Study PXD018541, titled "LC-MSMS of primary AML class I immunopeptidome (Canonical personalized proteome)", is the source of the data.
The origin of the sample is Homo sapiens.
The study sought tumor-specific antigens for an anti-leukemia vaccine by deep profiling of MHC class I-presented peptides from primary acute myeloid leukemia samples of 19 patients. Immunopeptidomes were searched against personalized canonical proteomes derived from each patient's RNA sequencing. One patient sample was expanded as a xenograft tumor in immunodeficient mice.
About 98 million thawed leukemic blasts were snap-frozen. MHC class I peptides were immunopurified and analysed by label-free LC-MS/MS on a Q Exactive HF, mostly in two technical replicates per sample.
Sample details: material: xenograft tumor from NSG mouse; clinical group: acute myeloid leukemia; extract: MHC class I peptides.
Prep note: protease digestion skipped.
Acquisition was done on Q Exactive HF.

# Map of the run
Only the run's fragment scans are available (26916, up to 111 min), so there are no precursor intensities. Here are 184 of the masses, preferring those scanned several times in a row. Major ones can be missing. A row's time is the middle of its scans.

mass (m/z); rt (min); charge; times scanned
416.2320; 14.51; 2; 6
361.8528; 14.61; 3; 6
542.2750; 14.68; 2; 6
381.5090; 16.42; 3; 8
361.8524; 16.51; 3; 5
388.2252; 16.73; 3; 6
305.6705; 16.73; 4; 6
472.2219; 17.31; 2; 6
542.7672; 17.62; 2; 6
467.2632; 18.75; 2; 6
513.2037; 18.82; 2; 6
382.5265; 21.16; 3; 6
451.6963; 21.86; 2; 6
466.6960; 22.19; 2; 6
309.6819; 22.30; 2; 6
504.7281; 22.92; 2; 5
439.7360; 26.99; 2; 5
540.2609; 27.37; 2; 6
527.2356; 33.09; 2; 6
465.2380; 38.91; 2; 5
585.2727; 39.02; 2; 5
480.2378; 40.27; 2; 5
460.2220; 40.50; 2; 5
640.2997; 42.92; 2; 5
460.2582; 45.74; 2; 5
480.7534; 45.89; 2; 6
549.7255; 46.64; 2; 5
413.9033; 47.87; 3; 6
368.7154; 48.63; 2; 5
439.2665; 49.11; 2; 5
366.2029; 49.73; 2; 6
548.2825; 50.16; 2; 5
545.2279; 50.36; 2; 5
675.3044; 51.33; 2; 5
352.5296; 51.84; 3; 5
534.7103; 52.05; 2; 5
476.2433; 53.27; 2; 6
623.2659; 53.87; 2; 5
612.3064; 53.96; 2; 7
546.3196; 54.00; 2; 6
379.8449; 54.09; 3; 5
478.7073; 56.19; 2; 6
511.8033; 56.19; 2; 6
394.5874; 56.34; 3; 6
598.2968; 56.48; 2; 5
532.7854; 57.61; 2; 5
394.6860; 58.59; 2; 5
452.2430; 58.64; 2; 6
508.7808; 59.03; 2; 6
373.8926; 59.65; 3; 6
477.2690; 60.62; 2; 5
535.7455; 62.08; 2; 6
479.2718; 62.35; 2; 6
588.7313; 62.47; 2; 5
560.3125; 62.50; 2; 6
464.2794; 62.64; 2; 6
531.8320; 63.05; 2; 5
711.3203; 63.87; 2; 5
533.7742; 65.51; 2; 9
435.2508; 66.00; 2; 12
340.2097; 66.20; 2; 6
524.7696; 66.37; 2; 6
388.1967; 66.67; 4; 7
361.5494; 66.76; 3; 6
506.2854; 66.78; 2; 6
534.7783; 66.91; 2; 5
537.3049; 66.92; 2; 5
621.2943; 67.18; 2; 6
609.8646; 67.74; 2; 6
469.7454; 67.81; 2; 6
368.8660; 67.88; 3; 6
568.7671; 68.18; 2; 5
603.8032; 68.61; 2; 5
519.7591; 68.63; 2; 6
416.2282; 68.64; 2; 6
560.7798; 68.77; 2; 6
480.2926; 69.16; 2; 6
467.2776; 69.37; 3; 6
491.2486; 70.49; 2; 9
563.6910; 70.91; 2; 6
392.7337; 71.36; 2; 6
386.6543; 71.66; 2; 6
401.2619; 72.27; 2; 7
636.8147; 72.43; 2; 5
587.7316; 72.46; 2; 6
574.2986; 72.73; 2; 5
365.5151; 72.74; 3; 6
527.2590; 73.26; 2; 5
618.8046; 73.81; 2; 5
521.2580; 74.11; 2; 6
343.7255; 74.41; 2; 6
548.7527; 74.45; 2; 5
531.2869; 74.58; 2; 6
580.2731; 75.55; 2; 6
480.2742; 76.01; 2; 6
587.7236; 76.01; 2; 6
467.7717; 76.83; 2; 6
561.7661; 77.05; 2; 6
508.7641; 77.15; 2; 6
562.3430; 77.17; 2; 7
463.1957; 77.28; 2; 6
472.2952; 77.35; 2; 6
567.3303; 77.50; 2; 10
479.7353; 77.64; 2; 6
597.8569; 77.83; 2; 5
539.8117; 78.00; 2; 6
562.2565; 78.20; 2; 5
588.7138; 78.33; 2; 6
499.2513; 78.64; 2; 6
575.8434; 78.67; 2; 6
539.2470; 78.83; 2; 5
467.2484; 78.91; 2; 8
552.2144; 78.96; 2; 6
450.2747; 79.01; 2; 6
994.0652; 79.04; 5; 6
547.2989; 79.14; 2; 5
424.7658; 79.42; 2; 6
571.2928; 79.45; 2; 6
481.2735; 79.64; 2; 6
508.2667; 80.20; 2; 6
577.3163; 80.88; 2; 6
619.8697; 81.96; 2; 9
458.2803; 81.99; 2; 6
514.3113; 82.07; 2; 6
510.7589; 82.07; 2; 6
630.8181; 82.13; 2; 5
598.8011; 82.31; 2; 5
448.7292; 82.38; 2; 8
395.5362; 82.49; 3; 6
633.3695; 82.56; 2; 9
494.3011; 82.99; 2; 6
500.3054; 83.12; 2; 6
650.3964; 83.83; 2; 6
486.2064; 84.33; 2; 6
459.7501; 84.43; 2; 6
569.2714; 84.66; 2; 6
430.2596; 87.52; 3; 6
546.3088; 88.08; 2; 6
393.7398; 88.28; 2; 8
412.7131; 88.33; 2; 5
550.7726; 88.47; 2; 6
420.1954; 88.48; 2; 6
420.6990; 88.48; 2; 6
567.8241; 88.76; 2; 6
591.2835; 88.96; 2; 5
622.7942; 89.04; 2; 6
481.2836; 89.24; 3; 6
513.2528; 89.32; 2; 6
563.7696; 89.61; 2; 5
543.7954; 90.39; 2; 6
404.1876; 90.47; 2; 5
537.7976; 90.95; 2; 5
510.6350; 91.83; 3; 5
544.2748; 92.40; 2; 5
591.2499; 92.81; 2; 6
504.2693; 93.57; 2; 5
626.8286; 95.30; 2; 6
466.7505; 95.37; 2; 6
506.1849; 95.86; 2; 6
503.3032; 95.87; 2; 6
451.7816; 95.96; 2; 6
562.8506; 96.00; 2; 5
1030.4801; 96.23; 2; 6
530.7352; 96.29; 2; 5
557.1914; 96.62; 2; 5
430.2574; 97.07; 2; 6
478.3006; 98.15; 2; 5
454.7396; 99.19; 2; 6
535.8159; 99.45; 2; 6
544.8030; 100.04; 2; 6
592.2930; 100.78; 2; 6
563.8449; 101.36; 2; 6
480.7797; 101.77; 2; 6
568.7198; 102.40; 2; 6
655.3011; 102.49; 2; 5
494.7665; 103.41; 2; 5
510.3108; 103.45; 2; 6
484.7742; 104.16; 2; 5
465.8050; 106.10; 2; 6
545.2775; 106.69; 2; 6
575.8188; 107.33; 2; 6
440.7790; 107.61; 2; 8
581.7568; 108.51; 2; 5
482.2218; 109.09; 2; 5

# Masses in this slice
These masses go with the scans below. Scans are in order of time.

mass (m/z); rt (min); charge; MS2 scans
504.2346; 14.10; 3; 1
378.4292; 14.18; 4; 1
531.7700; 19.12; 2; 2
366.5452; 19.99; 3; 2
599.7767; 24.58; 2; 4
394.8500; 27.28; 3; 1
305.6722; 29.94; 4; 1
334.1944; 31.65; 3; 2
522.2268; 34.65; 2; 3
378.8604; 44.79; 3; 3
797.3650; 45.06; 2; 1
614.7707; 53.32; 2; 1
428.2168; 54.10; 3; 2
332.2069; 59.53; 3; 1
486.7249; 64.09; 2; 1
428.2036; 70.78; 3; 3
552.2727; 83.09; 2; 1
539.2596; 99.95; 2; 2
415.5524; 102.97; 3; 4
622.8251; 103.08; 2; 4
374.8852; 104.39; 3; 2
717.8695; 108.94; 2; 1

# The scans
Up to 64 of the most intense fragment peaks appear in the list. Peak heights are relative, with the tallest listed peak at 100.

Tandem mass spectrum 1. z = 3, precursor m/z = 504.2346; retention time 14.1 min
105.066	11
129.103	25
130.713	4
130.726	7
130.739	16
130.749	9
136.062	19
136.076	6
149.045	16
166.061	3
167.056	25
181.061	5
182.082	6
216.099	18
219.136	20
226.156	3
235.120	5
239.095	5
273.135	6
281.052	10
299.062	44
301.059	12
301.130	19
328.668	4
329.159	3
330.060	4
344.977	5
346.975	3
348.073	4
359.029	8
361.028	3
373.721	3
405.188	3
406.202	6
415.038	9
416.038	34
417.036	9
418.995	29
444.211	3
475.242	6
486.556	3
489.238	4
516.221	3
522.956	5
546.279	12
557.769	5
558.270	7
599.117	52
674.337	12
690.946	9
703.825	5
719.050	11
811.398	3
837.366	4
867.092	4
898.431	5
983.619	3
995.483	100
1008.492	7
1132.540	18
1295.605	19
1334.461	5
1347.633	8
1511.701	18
Putative IDs:
  SQYHPSHQAHRY	99%
Assignments:
mz,ion
182.08,y1 +Y
475.24,y3 +HR
546.28,y4 +A
674.34,y5 +Q
811.40,y6 +H
406.20,y6++
898.43,y7 +S
995.48,y8 +P
1132.54,y9 +H
1295.61,y10 +Y
216.10,b2 +SQ
516.22,b4 +YH
837.37,b7 +PSH
329.16,y5-NH3++
489.24,y8-H2O++
557.77,y9-H2O++
703.83,y11-NH3++
136.08,imm. Y

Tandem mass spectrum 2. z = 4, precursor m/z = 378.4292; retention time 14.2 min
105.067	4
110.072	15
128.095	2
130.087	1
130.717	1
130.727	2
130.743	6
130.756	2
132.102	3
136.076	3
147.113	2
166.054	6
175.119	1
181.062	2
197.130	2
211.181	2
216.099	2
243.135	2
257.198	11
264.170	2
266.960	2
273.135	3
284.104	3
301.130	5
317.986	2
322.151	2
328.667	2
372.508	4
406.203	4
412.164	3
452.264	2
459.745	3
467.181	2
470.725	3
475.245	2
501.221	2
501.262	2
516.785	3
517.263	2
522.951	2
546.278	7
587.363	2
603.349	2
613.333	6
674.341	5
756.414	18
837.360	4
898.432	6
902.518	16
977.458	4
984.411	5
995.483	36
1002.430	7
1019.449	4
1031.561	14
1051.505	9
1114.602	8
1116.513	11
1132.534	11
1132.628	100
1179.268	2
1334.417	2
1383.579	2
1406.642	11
The same neutral mass as scan 1, at another charge and at about the same time. The peaks in common include scan 1's b7, y3, y4, y5, y6++, y7, y8 and y9.
Putative IDs:
  SQYHPSHQAHRY	99%
Assignments:
mz,ion
475.25,y3 +HRY
546.28,y4 +A
674.34,y5 +Q
406.20,y6++ +H
898.43,y7 +S
995.48,y8 +P
1132.53,y9 +H
216.10,b2 +SQ
837.36,b7
977.46,y8-H2O
1406.64,y11-NH3
1019.45,b9-NH3
322.15,internal-HPS
110.07,imm. H
136.08,imm. Y

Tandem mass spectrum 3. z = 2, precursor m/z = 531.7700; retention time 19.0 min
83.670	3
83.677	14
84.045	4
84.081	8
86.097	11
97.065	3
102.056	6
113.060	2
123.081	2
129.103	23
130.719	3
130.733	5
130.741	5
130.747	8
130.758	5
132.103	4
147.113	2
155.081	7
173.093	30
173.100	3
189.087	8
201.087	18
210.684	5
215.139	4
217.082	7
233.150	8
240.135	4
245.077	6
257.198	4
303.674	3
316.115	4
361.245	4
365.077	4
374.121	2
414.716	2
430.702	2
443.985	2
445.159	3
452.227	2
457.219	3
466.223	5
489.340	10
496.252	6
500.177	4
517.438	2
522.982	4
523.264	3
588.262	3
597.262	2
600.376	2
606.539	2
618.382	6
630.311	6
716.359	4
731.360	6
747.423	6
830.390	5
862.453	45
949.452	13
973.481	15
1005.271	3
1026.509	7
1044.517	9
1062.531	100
Putative IDs:
  AEDEEKKTL	99%
Assignments:
mz,ion
132.10,y1 +L
233.15,y2 +T
361.25,y3 +K
489.34,y4 +K
618.38,y5 +E
747.42,y6 +E
862.45,y7 +D
496.25,y8++ +E
201.09,b2 +AE
316.12,b3 +D
445.16,b4 +E
830.39,b7 +EKK
466.22,b8++ +T
215.14,y2-H2O
600.38,y5-H2O
973.48,y8-H2O
457.22,b8-H2O++
173.09,a2
1062.53,precursor
374.12,internal-EDE
84.05,imm. E-H2O
84.08,imm. K-NH3
86.10,imm. L/I
102.06,imm. E

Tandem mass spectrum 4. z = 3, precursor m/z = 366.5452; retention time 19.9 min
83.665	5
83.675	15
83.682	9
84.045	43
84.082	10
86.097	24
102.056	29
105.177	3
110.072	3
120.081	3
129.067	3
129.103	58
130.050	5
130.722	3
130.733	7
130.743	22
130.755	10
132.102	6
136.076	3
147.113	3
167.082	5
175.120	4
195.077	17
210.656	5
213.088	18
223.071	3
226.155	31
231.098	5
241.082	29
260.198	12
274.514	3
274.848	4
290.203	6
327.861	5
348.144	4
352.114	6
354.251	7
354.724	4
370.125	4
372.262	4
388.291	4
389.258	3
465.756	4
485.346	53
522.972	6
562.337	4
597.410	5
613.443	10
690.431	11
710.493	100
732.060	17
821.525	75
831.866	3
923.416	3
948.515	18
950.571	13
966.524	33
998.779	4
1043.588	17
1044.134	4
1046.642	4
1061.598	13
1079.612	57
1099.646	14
Putative IDs:
  EEEPKPKKL	99%
Assignments:
mz,ion
132.10,y1 +L
260.20,y2 +K
388.29,y3 +K
485.35,y4 +P
613.44,y5 +K
710.49,y6 +P
966.52,b8
821.53,y7-H2O
950.57,y8-H2O
241.08,b2-H2O
370.13,b3-H2O
948.52,b8-H2O
102.06,a1
231.10,a2
226.16,internal-PK
354.25,internal-KPK
84.05,imm. E-H2O
84.08,imm. K-NH3
86.10,imm. L/I

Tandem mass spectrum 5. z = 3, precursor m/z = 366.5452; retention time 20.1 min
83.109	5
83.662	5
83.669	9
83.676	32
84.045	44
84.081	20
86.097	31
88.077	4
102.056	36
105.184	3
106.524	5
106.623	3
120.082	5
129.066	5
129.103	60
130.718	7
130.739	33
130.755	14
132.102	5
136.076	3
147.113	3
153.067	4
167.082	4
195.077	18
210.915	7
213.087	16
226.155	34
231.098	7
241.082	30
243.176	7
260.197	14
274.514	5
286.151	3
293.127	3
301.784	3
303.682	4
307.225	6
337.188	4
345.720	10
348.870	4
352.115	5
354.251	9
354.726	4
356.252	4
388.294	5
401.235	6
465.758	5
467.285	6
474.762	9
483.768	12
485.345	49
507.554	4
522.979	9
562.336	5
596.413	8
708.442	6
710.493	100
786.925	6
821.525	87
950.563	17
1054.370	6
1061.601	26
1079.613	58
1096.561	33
Same precursor as scan 4 and at about the same time. The peaks in common include scan 4's y1, y2, y3, y4 and y6.
Putative IDs:
  EEEPKPKKL	99%
Assignments:
mz,ion
132.10,y1 +L
260.20,y2 +K
388.29,y3 +K
485.35,y4 +P
243.18,y4++
307.23,y5++ +K
710.49,y6 +P
483.77,b8++
596.41,y5-NH3
821.53,y7-H2O
950.56,y8-H2O
241.08,b2-H2O
474.76,b8-H2O++
102.06,a1
231.10,a2
226.16,internal-PK
354.25,internal-KPK
84.05,imm. E-H2O
84.08,imm. K-NH3
86.10,imm. L/I

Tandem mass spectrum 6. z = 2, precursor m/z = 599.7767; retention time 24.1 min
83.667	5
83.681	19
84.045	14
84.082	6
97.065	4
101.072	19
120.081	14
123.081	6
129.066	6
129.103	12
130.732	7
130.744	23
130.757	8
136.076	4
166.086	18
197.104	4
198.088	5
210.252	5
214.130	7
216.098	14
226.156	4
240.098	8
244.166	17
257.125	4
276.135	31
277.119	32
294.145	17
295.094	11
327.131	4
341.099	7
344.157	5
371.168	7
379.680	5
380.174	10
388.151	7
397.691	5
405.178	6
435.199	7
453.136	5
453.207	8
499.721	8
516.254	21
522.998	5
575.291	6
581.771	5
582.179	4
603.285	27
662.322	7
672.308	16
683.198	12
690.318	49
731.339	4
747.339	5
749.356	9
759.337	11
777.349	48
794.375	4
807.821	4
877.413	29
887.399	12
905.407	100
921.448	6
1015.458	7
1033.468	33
Putative IDs:
  GRSSQSSSQQF	99%
Assignments:
mz,ion
166.09,y1 +F
294.15,y2 +Q
214.13,b2 +GR
516.25,b5 +SSQ
603.29,b6 +S
690.32,b7 +S
777.35,b8 +S
905.41,b9 +Q
453.21,b9++
1033.47,b10 +Q
276.14,y2-H2O
277.12,y2-NH3
405.18,y3-NH3
197.10,b2-NH3
371.17,b4-NH3
672.31,b7-H2O
759.34,b8-H2O
380.17,b8-H2O++
887.40,b9-H2O
1015.46,b10-H2O
575.29,a6
662.32,a7
749.36,a8
877.41,a9
198.09,internal-SQ-H2O
216.10,internal-SQ
257.13,internal-QQ
344.16,internal-SQQ
84.05,imm. Q-NH3
101.07,imm. Q
120.08,imm. F

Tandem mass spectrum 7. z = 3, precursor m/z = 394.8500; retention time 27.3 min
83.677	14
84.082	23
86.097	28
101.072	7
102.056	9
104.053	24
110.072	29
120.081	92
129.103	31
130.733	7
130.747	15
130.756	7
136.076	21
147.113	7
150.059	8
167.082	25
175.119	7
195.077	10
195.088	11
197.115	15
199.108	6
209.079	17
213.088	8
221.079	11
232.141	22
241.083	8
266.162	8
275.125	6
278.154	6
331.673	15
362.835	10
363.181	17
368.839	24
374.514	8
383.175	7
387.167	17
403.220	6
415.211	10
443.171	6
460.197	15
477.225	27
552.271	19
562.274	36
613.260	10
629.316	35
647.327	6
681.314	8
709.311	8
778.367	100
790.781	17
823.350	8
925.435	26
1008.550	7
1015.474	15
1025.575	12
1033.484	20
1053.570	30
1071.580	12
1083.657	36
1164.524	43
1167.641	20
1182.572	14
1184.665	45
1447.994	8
Putative IDs:
  QEFPEHHKM	99%
Assignments:
mz,ion
150.06,y1 +M
278.15,y2 +K
415.21,y3 +H
552.27,y4 +H
681.31,y5 +E
778.37,y6 +P
925.44,y7 +F
1033.48,b8
241.08,b2-NH3
387.17,b3-H2O
613.26,b5-H2O
1015.47,b8-H2O
101.07,a1
403.22,internal-HHK
629.32,internal-PEHHK
84.08,imm. K-NH3
102.06,imm. E
104.05,imm. M
110.07,imm. H
120.08,imm. F
Probable co-eluting peptide: GRFGSGM[Oxidation]NMGR/3 at m/z 395.85, with y1 175.12, y2 232.14, y3 363.18, y4 477.23, b6 562.27, b7 709.31, b8 823.35

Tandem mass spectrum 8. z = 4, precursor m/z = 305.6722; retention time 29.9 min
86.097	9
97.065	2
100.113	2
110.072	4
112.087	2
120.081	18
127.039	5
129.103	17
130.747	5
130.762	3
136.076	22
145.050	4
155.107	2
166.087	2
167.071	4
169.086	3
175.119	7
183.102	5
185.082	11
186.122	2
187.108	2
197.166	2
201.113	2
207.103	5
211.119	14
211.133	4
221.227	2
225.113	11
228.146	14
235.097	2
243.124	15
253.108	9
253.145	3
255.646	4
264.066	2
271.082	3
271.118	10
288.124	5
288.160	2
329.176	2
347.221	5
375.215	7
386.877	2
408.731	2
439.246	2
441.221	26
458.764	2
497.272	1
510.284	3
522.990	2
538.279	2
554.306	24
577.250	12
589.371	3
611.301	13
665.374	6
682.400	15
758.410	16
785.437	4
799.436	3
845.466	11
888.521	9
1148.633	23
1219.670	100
Putative IDs:
  ARFYKLHER	99%
Assignments:
mz,ion
175.12,y1 +R
441.22,y3 +HE
554.31,y4 +L
682.40,y5 +K
845.47,y6 +Y
1148.63,y8 +RF
228.15,b2 +AR
375.22,b3 +F
538.28,b4 +Y
458.76,b7++ +KLH
665.37,y5-NH3
211.12,b2-NH3
347.22,a3
510.28,a4
1219.67,precursor
86.10,imm. L/I
110.07,imm. H
112.09,imm. R-NH3
120.08,imm. F
136.08,imm. Y

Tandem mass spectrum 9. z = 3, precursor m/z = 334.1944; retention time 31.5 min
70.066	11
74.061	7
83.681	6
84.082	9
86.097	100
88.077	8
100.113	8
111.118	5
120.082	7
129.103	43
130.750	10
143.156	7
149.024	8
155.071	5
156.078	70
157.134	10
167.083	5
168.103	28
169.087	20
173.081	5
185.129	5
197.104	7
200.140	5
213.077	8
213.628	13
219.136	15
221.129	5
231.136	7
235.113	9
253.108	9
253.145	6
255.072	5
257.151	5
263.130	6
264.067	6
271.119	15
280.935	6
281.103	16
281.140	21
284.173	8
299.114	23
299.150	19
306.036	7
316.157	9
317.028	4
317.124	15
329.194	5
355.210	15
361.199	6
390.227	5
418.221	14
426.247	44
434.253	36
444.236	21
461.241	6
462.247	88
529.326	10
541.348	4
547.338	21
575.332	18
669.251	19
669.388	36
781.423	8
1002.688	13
Putative IDs:
  GRFTIAAKH	99%
Assignments:
mz,ion
156.08,y1 +H
284.17,y2 +K
355.21,y3 +A
426.25,y4 +A
213.63,y4++
361.20,b3 +GRF
462.25,b4 +T
575.33,b5 +I
197.10,b2-NH3
444.24,b4-H2O
434.25,a4
547.34,a5
74.06,imm. T
84.08,imm. K-NH3
86.10,imm. L/I
120.08,imm. F

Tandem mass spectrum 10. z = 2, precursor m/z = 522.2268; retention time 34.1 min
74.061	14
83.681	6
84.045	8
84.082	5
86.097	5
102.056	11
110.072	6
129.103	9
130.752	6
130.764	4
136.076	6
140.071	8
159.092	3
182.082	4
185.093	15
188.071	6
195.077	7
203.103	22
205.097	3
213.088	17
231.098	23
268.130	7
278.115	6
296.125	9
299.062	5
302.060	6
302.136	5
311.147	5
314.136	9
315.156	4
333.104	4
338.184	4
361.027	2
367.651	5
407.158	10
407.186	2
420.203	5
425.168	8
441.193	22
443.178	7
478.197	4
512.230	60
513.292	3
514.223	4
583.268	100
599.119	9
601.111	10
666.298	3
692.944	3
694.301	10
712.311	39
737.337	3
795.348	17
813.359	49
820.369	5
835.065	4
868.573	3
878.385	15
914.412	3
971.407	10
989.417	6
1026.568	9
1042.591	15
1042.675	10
Putative IDs:
  ETTEAACRY	99%
Assignments:
mz,ion
182.08,y1 +Y
338.18,y2 +R
441.19,y3 +C
512.23,y4 +A
583.27,y5 +A
712.31,y6 +E
813.36,y7 +T
407.19,y7++
914.41,y8 +T
231.10,b2 +ET
694.30,y6-H2O
795.35,y7-H2O
213.09,b2-H2O
314.14,b3-H2O
443.18,b4-H2O
102.06,a1
203.10,a2
302.14,internal-TEA
74.06,imm. T
84.05,imm. E-H2O
136.08,imm. Y

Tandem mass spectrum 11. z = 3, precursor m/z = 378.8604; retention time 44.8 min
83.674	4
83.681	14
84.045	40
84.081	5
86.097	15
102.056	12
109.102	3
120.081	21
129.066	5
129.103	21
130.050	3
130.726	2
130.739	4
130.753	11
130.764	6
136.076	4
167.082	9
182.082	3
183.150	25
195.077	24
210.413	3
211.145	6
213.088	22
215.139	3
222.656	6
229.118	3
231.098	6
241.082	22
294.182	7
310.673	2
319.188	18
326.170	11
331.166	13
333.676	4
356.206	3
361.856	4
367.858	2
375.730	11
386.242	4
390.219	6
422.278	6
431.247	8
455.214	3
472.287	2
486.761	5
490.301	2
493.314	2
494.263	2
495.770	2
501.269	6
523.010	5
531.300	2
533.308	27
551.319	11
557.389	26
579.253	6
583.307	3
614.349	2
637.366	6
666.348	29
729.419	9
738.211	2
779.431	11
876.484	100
Putative IDs:
  EEPIDEKKF	99%
Assignments:
mz,ion
294.18,y2 +KF
422.28,y3 +K
551.32,y4 +E
666.35,y5 +D
333.68,y5++
779.43,y6 +I
390.22,y6++
876.48,y7 +P
533.31,y4-H2O
494.26,y8-H2O++
241.08,b2-H2O
102.06,a1
231.10,a2
183.15,internal-PI-CO
211.15,internal-PI
229.12,internal-ID
326.17,internal-PID
386.24,internal-EKK
455.21,internal-EPID
501.27,internal-DEKK
583.31,internal-PIDEK
84.05,imm. E-H2O
84.08,imm. K-NH3
86.10,imm. L/I
120.08,imm. F

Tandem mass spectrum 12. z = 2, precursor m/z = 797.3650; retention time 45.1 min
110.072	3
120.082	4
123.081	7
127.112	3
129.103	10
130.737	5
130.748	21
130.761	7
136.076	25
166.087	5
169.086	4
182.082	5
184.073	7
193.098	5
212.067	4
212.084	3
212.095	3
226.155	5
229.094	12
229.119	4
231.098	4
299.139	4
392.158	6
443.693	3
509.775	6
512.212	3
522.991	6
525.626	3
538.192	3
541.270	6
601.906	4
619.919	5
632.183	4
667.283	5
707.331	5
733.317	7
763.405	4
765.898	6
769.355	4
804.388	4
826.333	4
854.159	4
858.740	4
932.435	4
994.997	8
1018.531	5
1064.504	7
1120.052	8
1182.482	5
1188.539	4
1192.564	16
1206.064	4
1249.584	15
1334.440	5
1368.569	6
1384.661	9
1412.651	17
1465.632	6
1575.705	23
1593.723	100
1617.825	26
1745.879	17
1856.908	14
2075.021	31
Putative IDs:
  KPWSQHYHQGYY	99%
Assignments:
mz,ion
182.08,y1 +Y
667.28,y5
1368.57,y10
1465.63,y11 +P
733.32,y11++
226.16,b2 +KP
1064.50,b8
1192.56,b9 +Q
1249.58,b10 +G
1412.65,b11 +Y
512.21,y4-H2O
1384.66,a11
1593.72,precursor
110.07,imm. H
136.08,imm. Y

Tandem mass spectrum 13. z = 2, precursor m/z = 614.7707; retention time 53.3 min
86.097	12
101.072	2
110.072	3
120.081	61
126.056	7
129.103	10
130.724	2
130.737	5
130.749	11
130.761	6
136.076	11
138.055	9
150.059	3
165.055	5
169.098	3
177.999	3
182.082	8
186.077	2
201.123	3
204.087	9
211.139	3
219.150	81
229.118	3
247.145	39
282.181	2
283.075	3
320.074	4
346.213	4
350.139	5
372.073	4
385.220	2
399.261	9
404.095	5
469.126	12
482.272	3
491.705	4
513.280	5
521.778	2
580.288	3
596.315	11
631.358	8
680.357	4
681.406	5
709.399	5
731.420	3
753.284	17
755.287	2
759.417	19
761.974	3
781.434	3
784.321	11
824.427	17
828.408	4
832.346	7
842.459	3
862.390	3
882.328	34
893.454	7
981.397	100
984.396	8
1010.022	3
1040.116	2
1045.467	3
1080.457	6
Putative IDs: no peptide assigned

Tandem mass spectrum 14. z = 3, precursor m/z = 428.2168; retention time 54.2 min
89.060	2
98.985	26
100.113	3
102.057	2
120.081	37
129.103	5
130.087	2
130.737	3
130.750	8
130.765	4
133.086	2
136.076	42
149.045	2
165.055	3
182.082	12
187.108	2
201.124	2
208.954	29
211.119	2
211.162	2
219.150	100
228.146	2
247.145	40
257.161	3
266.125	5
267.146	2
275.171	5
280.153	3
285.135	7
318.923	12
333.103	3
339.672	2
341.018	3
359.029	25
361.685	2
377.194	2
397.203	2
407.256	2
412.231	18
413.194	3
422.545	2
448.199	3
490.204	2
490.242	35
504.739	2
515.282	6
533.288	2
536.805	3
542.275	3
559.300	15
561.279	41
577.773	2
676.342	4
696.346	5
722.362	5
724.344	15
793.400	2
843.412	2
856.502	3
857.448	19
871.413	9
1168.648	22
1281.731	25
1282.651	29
Putative IDs:
  ARFDAYFHQK	99%
Assignments:
mz,ion
275.17,y2 +QK
412.23,y3 +H
559.30,y4 +F
280.15,y4++
722.36,y5 +Y
361.69,y5++
793.40,y6 +A
397.20,y6++
228.15,b2 +AR
490.24,b4 +FD
561.28,b5 +A
724.34,b6 +Y
871.41,b7 +F
504.74,b8++ +H
129.10,y1-H2O
130.09,y1-NH3
257.16,y2-H2O
542.28,y4-NH3
211.12,b2-NH3
533.29,a5
696.35,a6
843.41,a7
422.55,precursor-NH3+++
413.19,internal-FHQ
448.20,internal-YFH
120.08,imm. F
136.08,imm. Y

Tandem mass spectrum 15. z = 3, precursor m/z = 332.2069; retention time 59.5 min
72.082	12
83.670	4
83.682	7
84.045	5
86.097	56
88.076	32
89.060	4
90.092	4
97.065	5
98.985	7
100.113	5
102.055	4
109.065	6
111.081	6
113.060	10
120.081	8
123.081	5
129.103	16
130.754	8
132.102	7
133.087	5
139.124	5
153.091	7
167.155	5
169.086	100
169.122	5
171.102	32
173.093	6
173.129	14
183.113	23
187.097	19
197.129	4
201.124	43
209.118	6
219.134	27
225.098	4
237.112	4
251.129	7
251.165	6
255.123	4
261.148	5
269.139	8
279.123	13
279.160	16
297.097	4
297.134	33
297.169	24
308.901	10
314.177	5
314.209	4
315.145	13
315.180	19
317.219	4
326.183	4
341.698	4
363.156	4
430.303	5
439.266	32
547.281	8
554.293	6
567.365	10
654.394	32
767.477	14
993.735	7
Putative IDs:
  KLADHLAKV	45%
  SIQVHLAVK	40%
  none of these	15%
Assignments, assuming the first:
mz,ion
317.22,y3 +AKV
430.30,y4 +L
567.37,y5 +H
341.70,y6++ +D
439.27,b8++
72.08,imm. V
86.10,imm. L/I

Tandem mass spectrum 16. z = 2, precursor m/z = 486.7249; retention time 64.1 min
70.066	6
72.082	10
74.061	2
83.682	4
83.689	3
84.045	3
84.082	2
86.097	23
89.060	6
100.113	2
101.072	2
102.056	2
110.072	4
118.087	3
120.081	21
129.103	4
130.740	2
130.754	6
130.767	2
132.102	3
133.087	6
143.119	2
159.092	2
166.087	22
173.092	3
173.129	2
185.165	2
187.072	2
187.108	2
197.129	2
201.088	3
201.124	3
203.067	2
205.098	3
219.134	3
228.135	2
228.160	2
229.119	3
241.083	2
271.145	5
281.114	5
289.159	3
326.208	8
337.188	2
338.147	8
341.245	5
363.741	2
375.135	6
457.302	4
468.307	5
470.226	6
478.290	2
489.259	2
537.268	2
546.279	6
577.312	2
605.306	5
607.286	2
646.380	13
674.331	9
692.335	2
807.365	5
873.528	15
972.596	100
Putative IDs:
  AEHPGLSDF	99%
Assignments:
mz,ion
166.09,y1 +F
281.11,y2 +D
201.09,b2 +AE
338.15,b3 +H
605.31,b6 +PGL
692.34,b7 +S
807.37,b8 +D
674.33,b7-H2O
173.09,a2
577.31,a6
470.23,internal-PGLSD
70.07,imm. P
84.05,imm. E-H2O
86.10,imm. L/I
102.06,imm. E
110.07,imm. H
120.08,imm. F

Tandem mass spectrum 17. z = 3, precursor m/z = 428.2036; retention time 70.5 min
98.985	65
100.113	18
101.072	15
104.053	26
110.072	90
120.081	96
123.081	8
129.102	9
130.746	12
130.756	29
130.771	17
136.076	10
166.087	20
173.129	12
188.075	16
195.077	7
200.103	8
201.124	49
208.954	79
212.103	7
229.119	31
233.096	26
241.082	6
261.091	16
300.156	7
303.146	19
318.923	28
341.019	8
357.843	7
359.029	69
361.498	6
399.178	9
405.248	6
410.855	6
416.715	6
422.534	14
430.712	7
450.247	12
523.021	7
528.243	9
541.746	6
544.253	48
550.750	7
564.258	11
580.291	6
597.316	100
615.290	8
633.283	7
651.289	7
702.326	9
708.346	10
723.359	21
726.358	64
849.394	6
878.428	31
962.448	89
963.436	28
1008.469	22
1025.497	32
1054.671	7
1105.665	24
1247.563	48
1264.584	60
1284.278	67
Putative IDs:
  QEFRASFNHF	99%
Assignments:
mz,ion
166.09,y1 +F
303.15,y2 +H
564.26,y4 +FN
651.29,y5 +S
878.43,y7 +RA
1025.50,y8 +F
399.18,y3-H2O
633.28,y5-H2O
430.71,y7-H2O++
1008.47,y8-NH3
241.08,b2-NH3
544.25,b4-NH3
615.29,b5-NH3
702.33,b6-NH3
849.39,b7-NH3
962.45,b8-H2O
963.44,b8-NH3
550.75,b9-NH3++
101.07,a1
110.07,imm. H
120.08,imm. F

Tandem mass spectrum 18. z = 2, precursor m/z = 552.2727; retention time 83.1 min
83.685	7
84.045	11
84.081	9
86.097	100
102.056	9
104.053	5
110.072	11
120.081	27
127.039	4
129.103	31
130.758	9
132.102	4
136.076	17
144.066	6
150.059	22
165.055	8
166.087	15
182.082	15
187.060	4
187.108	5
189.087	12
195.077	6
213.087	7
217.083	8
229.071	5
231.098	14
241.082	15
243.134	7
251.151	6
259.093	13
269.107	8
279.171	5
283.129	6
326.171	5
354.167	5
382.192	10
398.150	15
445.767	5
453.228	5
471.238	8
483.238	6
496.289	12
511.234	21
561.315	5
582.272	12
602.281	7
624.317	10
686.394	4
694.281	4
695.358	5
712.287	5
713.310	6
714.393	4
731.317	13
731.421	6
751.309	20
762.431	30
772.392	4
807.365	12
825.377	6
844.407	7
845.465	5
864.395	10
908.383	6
Putative IDs:
  TEHNETILF	99%
Assignments:
mz,ion
166.09,y1 +F
279.17,y2 +L
231.10,b2 +TE
712.29,b6
825.38,b7 +I
213.09,b2-H2O
694.28,b6-H2O
807.37,b7-H2O
84.05,imm. E-H2O
86.10,imm. L/I
102.06,imm. E
110.07,imm. H
120.08,imm. F

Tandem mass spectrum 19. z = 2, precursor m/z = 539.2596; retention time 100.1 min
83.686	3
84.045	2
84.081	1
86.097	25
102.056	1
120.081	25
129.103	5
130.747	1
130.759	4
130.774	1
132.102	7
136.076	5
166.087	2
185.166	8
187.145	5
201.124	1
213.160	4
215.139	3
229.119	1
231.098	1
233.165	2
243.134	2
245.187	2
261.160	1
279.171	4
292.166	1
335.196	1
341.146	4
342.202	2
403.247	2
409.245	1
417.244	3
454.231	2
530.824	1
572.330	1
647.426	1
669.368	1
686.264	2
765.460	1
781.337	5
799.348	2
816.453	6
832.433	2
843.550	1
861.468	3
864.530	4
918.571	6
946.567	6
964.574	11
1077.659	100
Putative IDs:
  QVEPESEFI	70%
  QDPTEDIFL	15%
  none of these	15%
Assignments, assuming the first:
mz,ion
132.10,y1 +I
279.17,y2 +F
454.23,b4
799.35,b7 +ESE
261.16,y2-H2O
781.34,b7-H2O
84.05,imm. E-H2O
86.10,imm. L/I
102.06,imm. E
120.08,imm. F

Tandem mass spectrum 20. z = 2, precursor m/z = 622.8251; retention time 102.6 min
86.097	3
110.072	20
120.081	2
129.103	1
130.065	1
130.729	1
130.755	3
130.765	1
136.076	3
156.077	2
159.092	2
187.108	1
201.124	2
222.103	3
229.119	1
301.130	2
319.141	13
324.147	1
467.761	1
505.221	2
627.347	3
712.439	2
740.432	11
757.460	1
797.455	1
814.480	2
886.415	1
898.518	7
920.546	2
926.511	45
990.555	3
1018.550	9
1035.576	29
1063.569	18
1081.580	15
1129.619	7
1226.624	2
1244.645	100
Putative IDs:
  DLIREIWHY	99%
Assignments:
mz,ion
319.14,y2 +HY
505.22,y3 +W
1129.62,y8
229.12,b2 +DL
627.35,b5 +IRE
740.43,b6 +I
926.51,b7 +W
1063.57,b8 +H
301.13,y2-H2O
886.42,y6-NH3
201.12,a2
712.44,a6
898.52,a7
1035.58,a8
1244.65,precursor
324.15,internal-WH
86.10,imm. L/I
110.07,imm. H
136.08,imm. Y
159.09,imm. W

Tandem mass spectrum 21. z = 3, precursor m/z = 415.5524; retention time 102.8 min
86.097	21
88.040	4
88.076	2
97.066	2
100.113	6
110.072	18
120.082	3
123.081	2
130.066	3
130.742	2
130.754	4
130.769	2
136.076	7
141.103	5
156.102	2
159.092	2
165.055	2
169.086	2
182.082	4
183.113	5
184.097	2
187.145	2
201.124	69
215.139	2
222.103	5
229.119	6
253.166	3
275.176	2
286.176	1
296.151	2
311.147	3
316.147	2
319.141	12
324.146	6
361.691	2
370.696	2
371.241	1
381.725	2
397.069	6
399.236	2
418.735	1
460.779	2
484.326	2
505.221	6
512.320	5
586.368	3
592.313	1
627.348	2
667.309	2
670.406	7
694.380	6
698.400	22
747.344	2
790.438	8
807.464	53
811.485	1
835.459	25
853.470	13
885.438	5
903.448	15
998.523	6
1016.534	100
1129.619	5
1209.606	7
Same neutral mass as scan 20, at another charge and at about the same time. Shared peaks include scan 20's b2, b5, y2, y3 and y8.
Putative IDs:
  DLIREIWHY	99%
Assignments:
mz,ion
182.08,y1 +Y
319.14,y2 +H
505.22,y3 +W
747.34,y5 +EI
903.45,y6 +R
1016.53,y7 +I
1129.62,y8 +L
229.12,b2 +DL
627.35,b5 +IRE
885.44,y6-H2O
998.52,y7-H2O
88.04,a1
201.12,a2
296.15,internal-WH-CO
324.15,internal-WH
399.24,internal-IRE
512.32,internal-LIRE
86.10,imm. L/I
110.07,imm. H
136.08,imm. Y
159.09,imm. W

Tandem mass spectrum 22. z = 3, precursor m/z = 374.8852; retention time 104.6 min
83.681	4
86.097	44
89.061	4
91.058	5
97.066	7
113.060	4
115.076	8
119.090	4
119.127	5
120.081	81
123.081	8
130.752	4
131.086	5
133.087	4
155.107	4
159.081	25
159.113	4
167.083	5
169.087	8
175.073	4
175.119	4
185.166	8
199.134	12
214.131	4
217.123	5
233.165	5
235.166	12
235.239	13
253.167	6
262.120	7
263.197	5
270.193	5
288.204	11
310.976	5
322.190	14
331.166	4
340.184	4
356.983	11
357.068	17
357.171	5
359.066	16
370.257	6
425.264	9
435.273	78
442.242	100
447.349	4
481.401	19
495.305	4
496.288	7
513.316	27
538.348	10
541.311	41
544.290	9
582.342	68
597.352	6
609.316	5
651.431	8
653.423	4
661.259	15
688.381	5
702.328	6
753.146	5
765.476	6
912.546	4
Putative IDs:
  GRLDVFLRF	99%
Assignments:
mz,ion
322.19,y2 +RF
435.27,y3 +L
582.34,y4 +F
214.13,b2 +GR
442.24,b4 +LD
541.31,b5 +V
688.38,b6 +F
155.11,b3-H2O++
513.32,a5
270.19,internal-RL
86.10,imm. L/I
120.08,imm. F

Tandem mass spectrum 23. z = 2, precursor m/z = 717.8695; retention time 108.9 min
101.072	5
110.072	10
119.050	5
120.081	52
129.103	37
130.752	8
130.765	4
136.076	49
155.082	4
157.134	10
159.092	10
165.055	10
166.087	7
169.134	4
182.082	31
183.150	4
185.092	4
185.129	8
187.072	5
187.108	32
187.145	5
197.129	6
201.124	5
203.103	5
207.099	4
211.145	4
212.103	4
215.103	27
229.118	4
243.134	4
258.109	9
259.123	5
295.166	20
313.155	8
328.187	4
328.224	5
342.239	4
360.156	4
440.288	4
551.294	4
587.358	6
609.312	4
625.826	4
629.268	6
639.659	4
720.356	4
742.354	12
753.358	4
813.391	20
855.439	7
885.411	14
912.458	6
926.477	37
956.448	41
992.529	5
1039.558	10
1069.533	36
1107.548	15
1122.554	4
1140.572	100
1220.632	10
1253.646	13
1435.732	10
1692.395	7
Putative IDs:
  DVIDFTGHALALY	99%
Assignments:
mz,ion
182.08,y1 +Y
295.17,y2 +L
992.53,y9
1107.55,y10 +D
1220.63,y11 +I
215.10,b2 +DV
328.19,b3 +I
885.41,b8
956.45,b9 +A
1069.53,b10 +L
1140.57,b11 +A
1253.65,b12 +L
1122.55,b11-H2O
187.11,a2
157.13,internal-AL-CO
185.13,internal-AL
201.12,internal-ID-CO
229.12,internal-ID
110.07,imm. H
120.08,imm. F
136.08,imm. Y

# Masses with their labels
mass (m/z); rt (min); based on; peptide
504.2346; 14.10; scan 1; SQYHPSHQAHRY
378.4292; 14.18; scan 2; SQYHPSHQAHRY
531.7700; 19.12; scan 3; AEDEEKKTL
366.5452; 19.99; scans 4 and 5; EEEPKPKKL
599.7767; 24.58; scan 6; GRSSQSSSQQF
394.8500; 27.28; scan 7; QEFPEHHKM
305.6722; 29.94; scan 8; ARFYKLHER
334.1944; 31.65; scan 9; GRFTIAAKH
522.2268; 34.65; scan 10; ETTEAACRY
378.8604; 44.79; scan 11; EEPIDEKKF
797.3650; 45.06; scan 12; KPWSQHYHQGYY
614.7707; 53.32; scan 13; no label
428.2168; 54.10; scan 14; ARFDAYFHQK
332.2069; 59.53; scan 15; KLADHLAKV (only a guess)
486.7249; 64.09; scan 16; AEHPGLSDF
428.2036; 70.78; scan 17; QEFRASFNHF
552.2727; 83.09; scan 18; TEHNETILF
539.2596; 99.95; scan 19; QVEPESEFI (uncertain)
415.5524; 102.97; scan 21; DLIREIWHY
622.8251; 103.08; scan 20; DLIREIWHY
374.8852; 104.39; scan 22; GRLDVFLRF
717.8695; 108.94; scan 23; DVIDFTGHALALY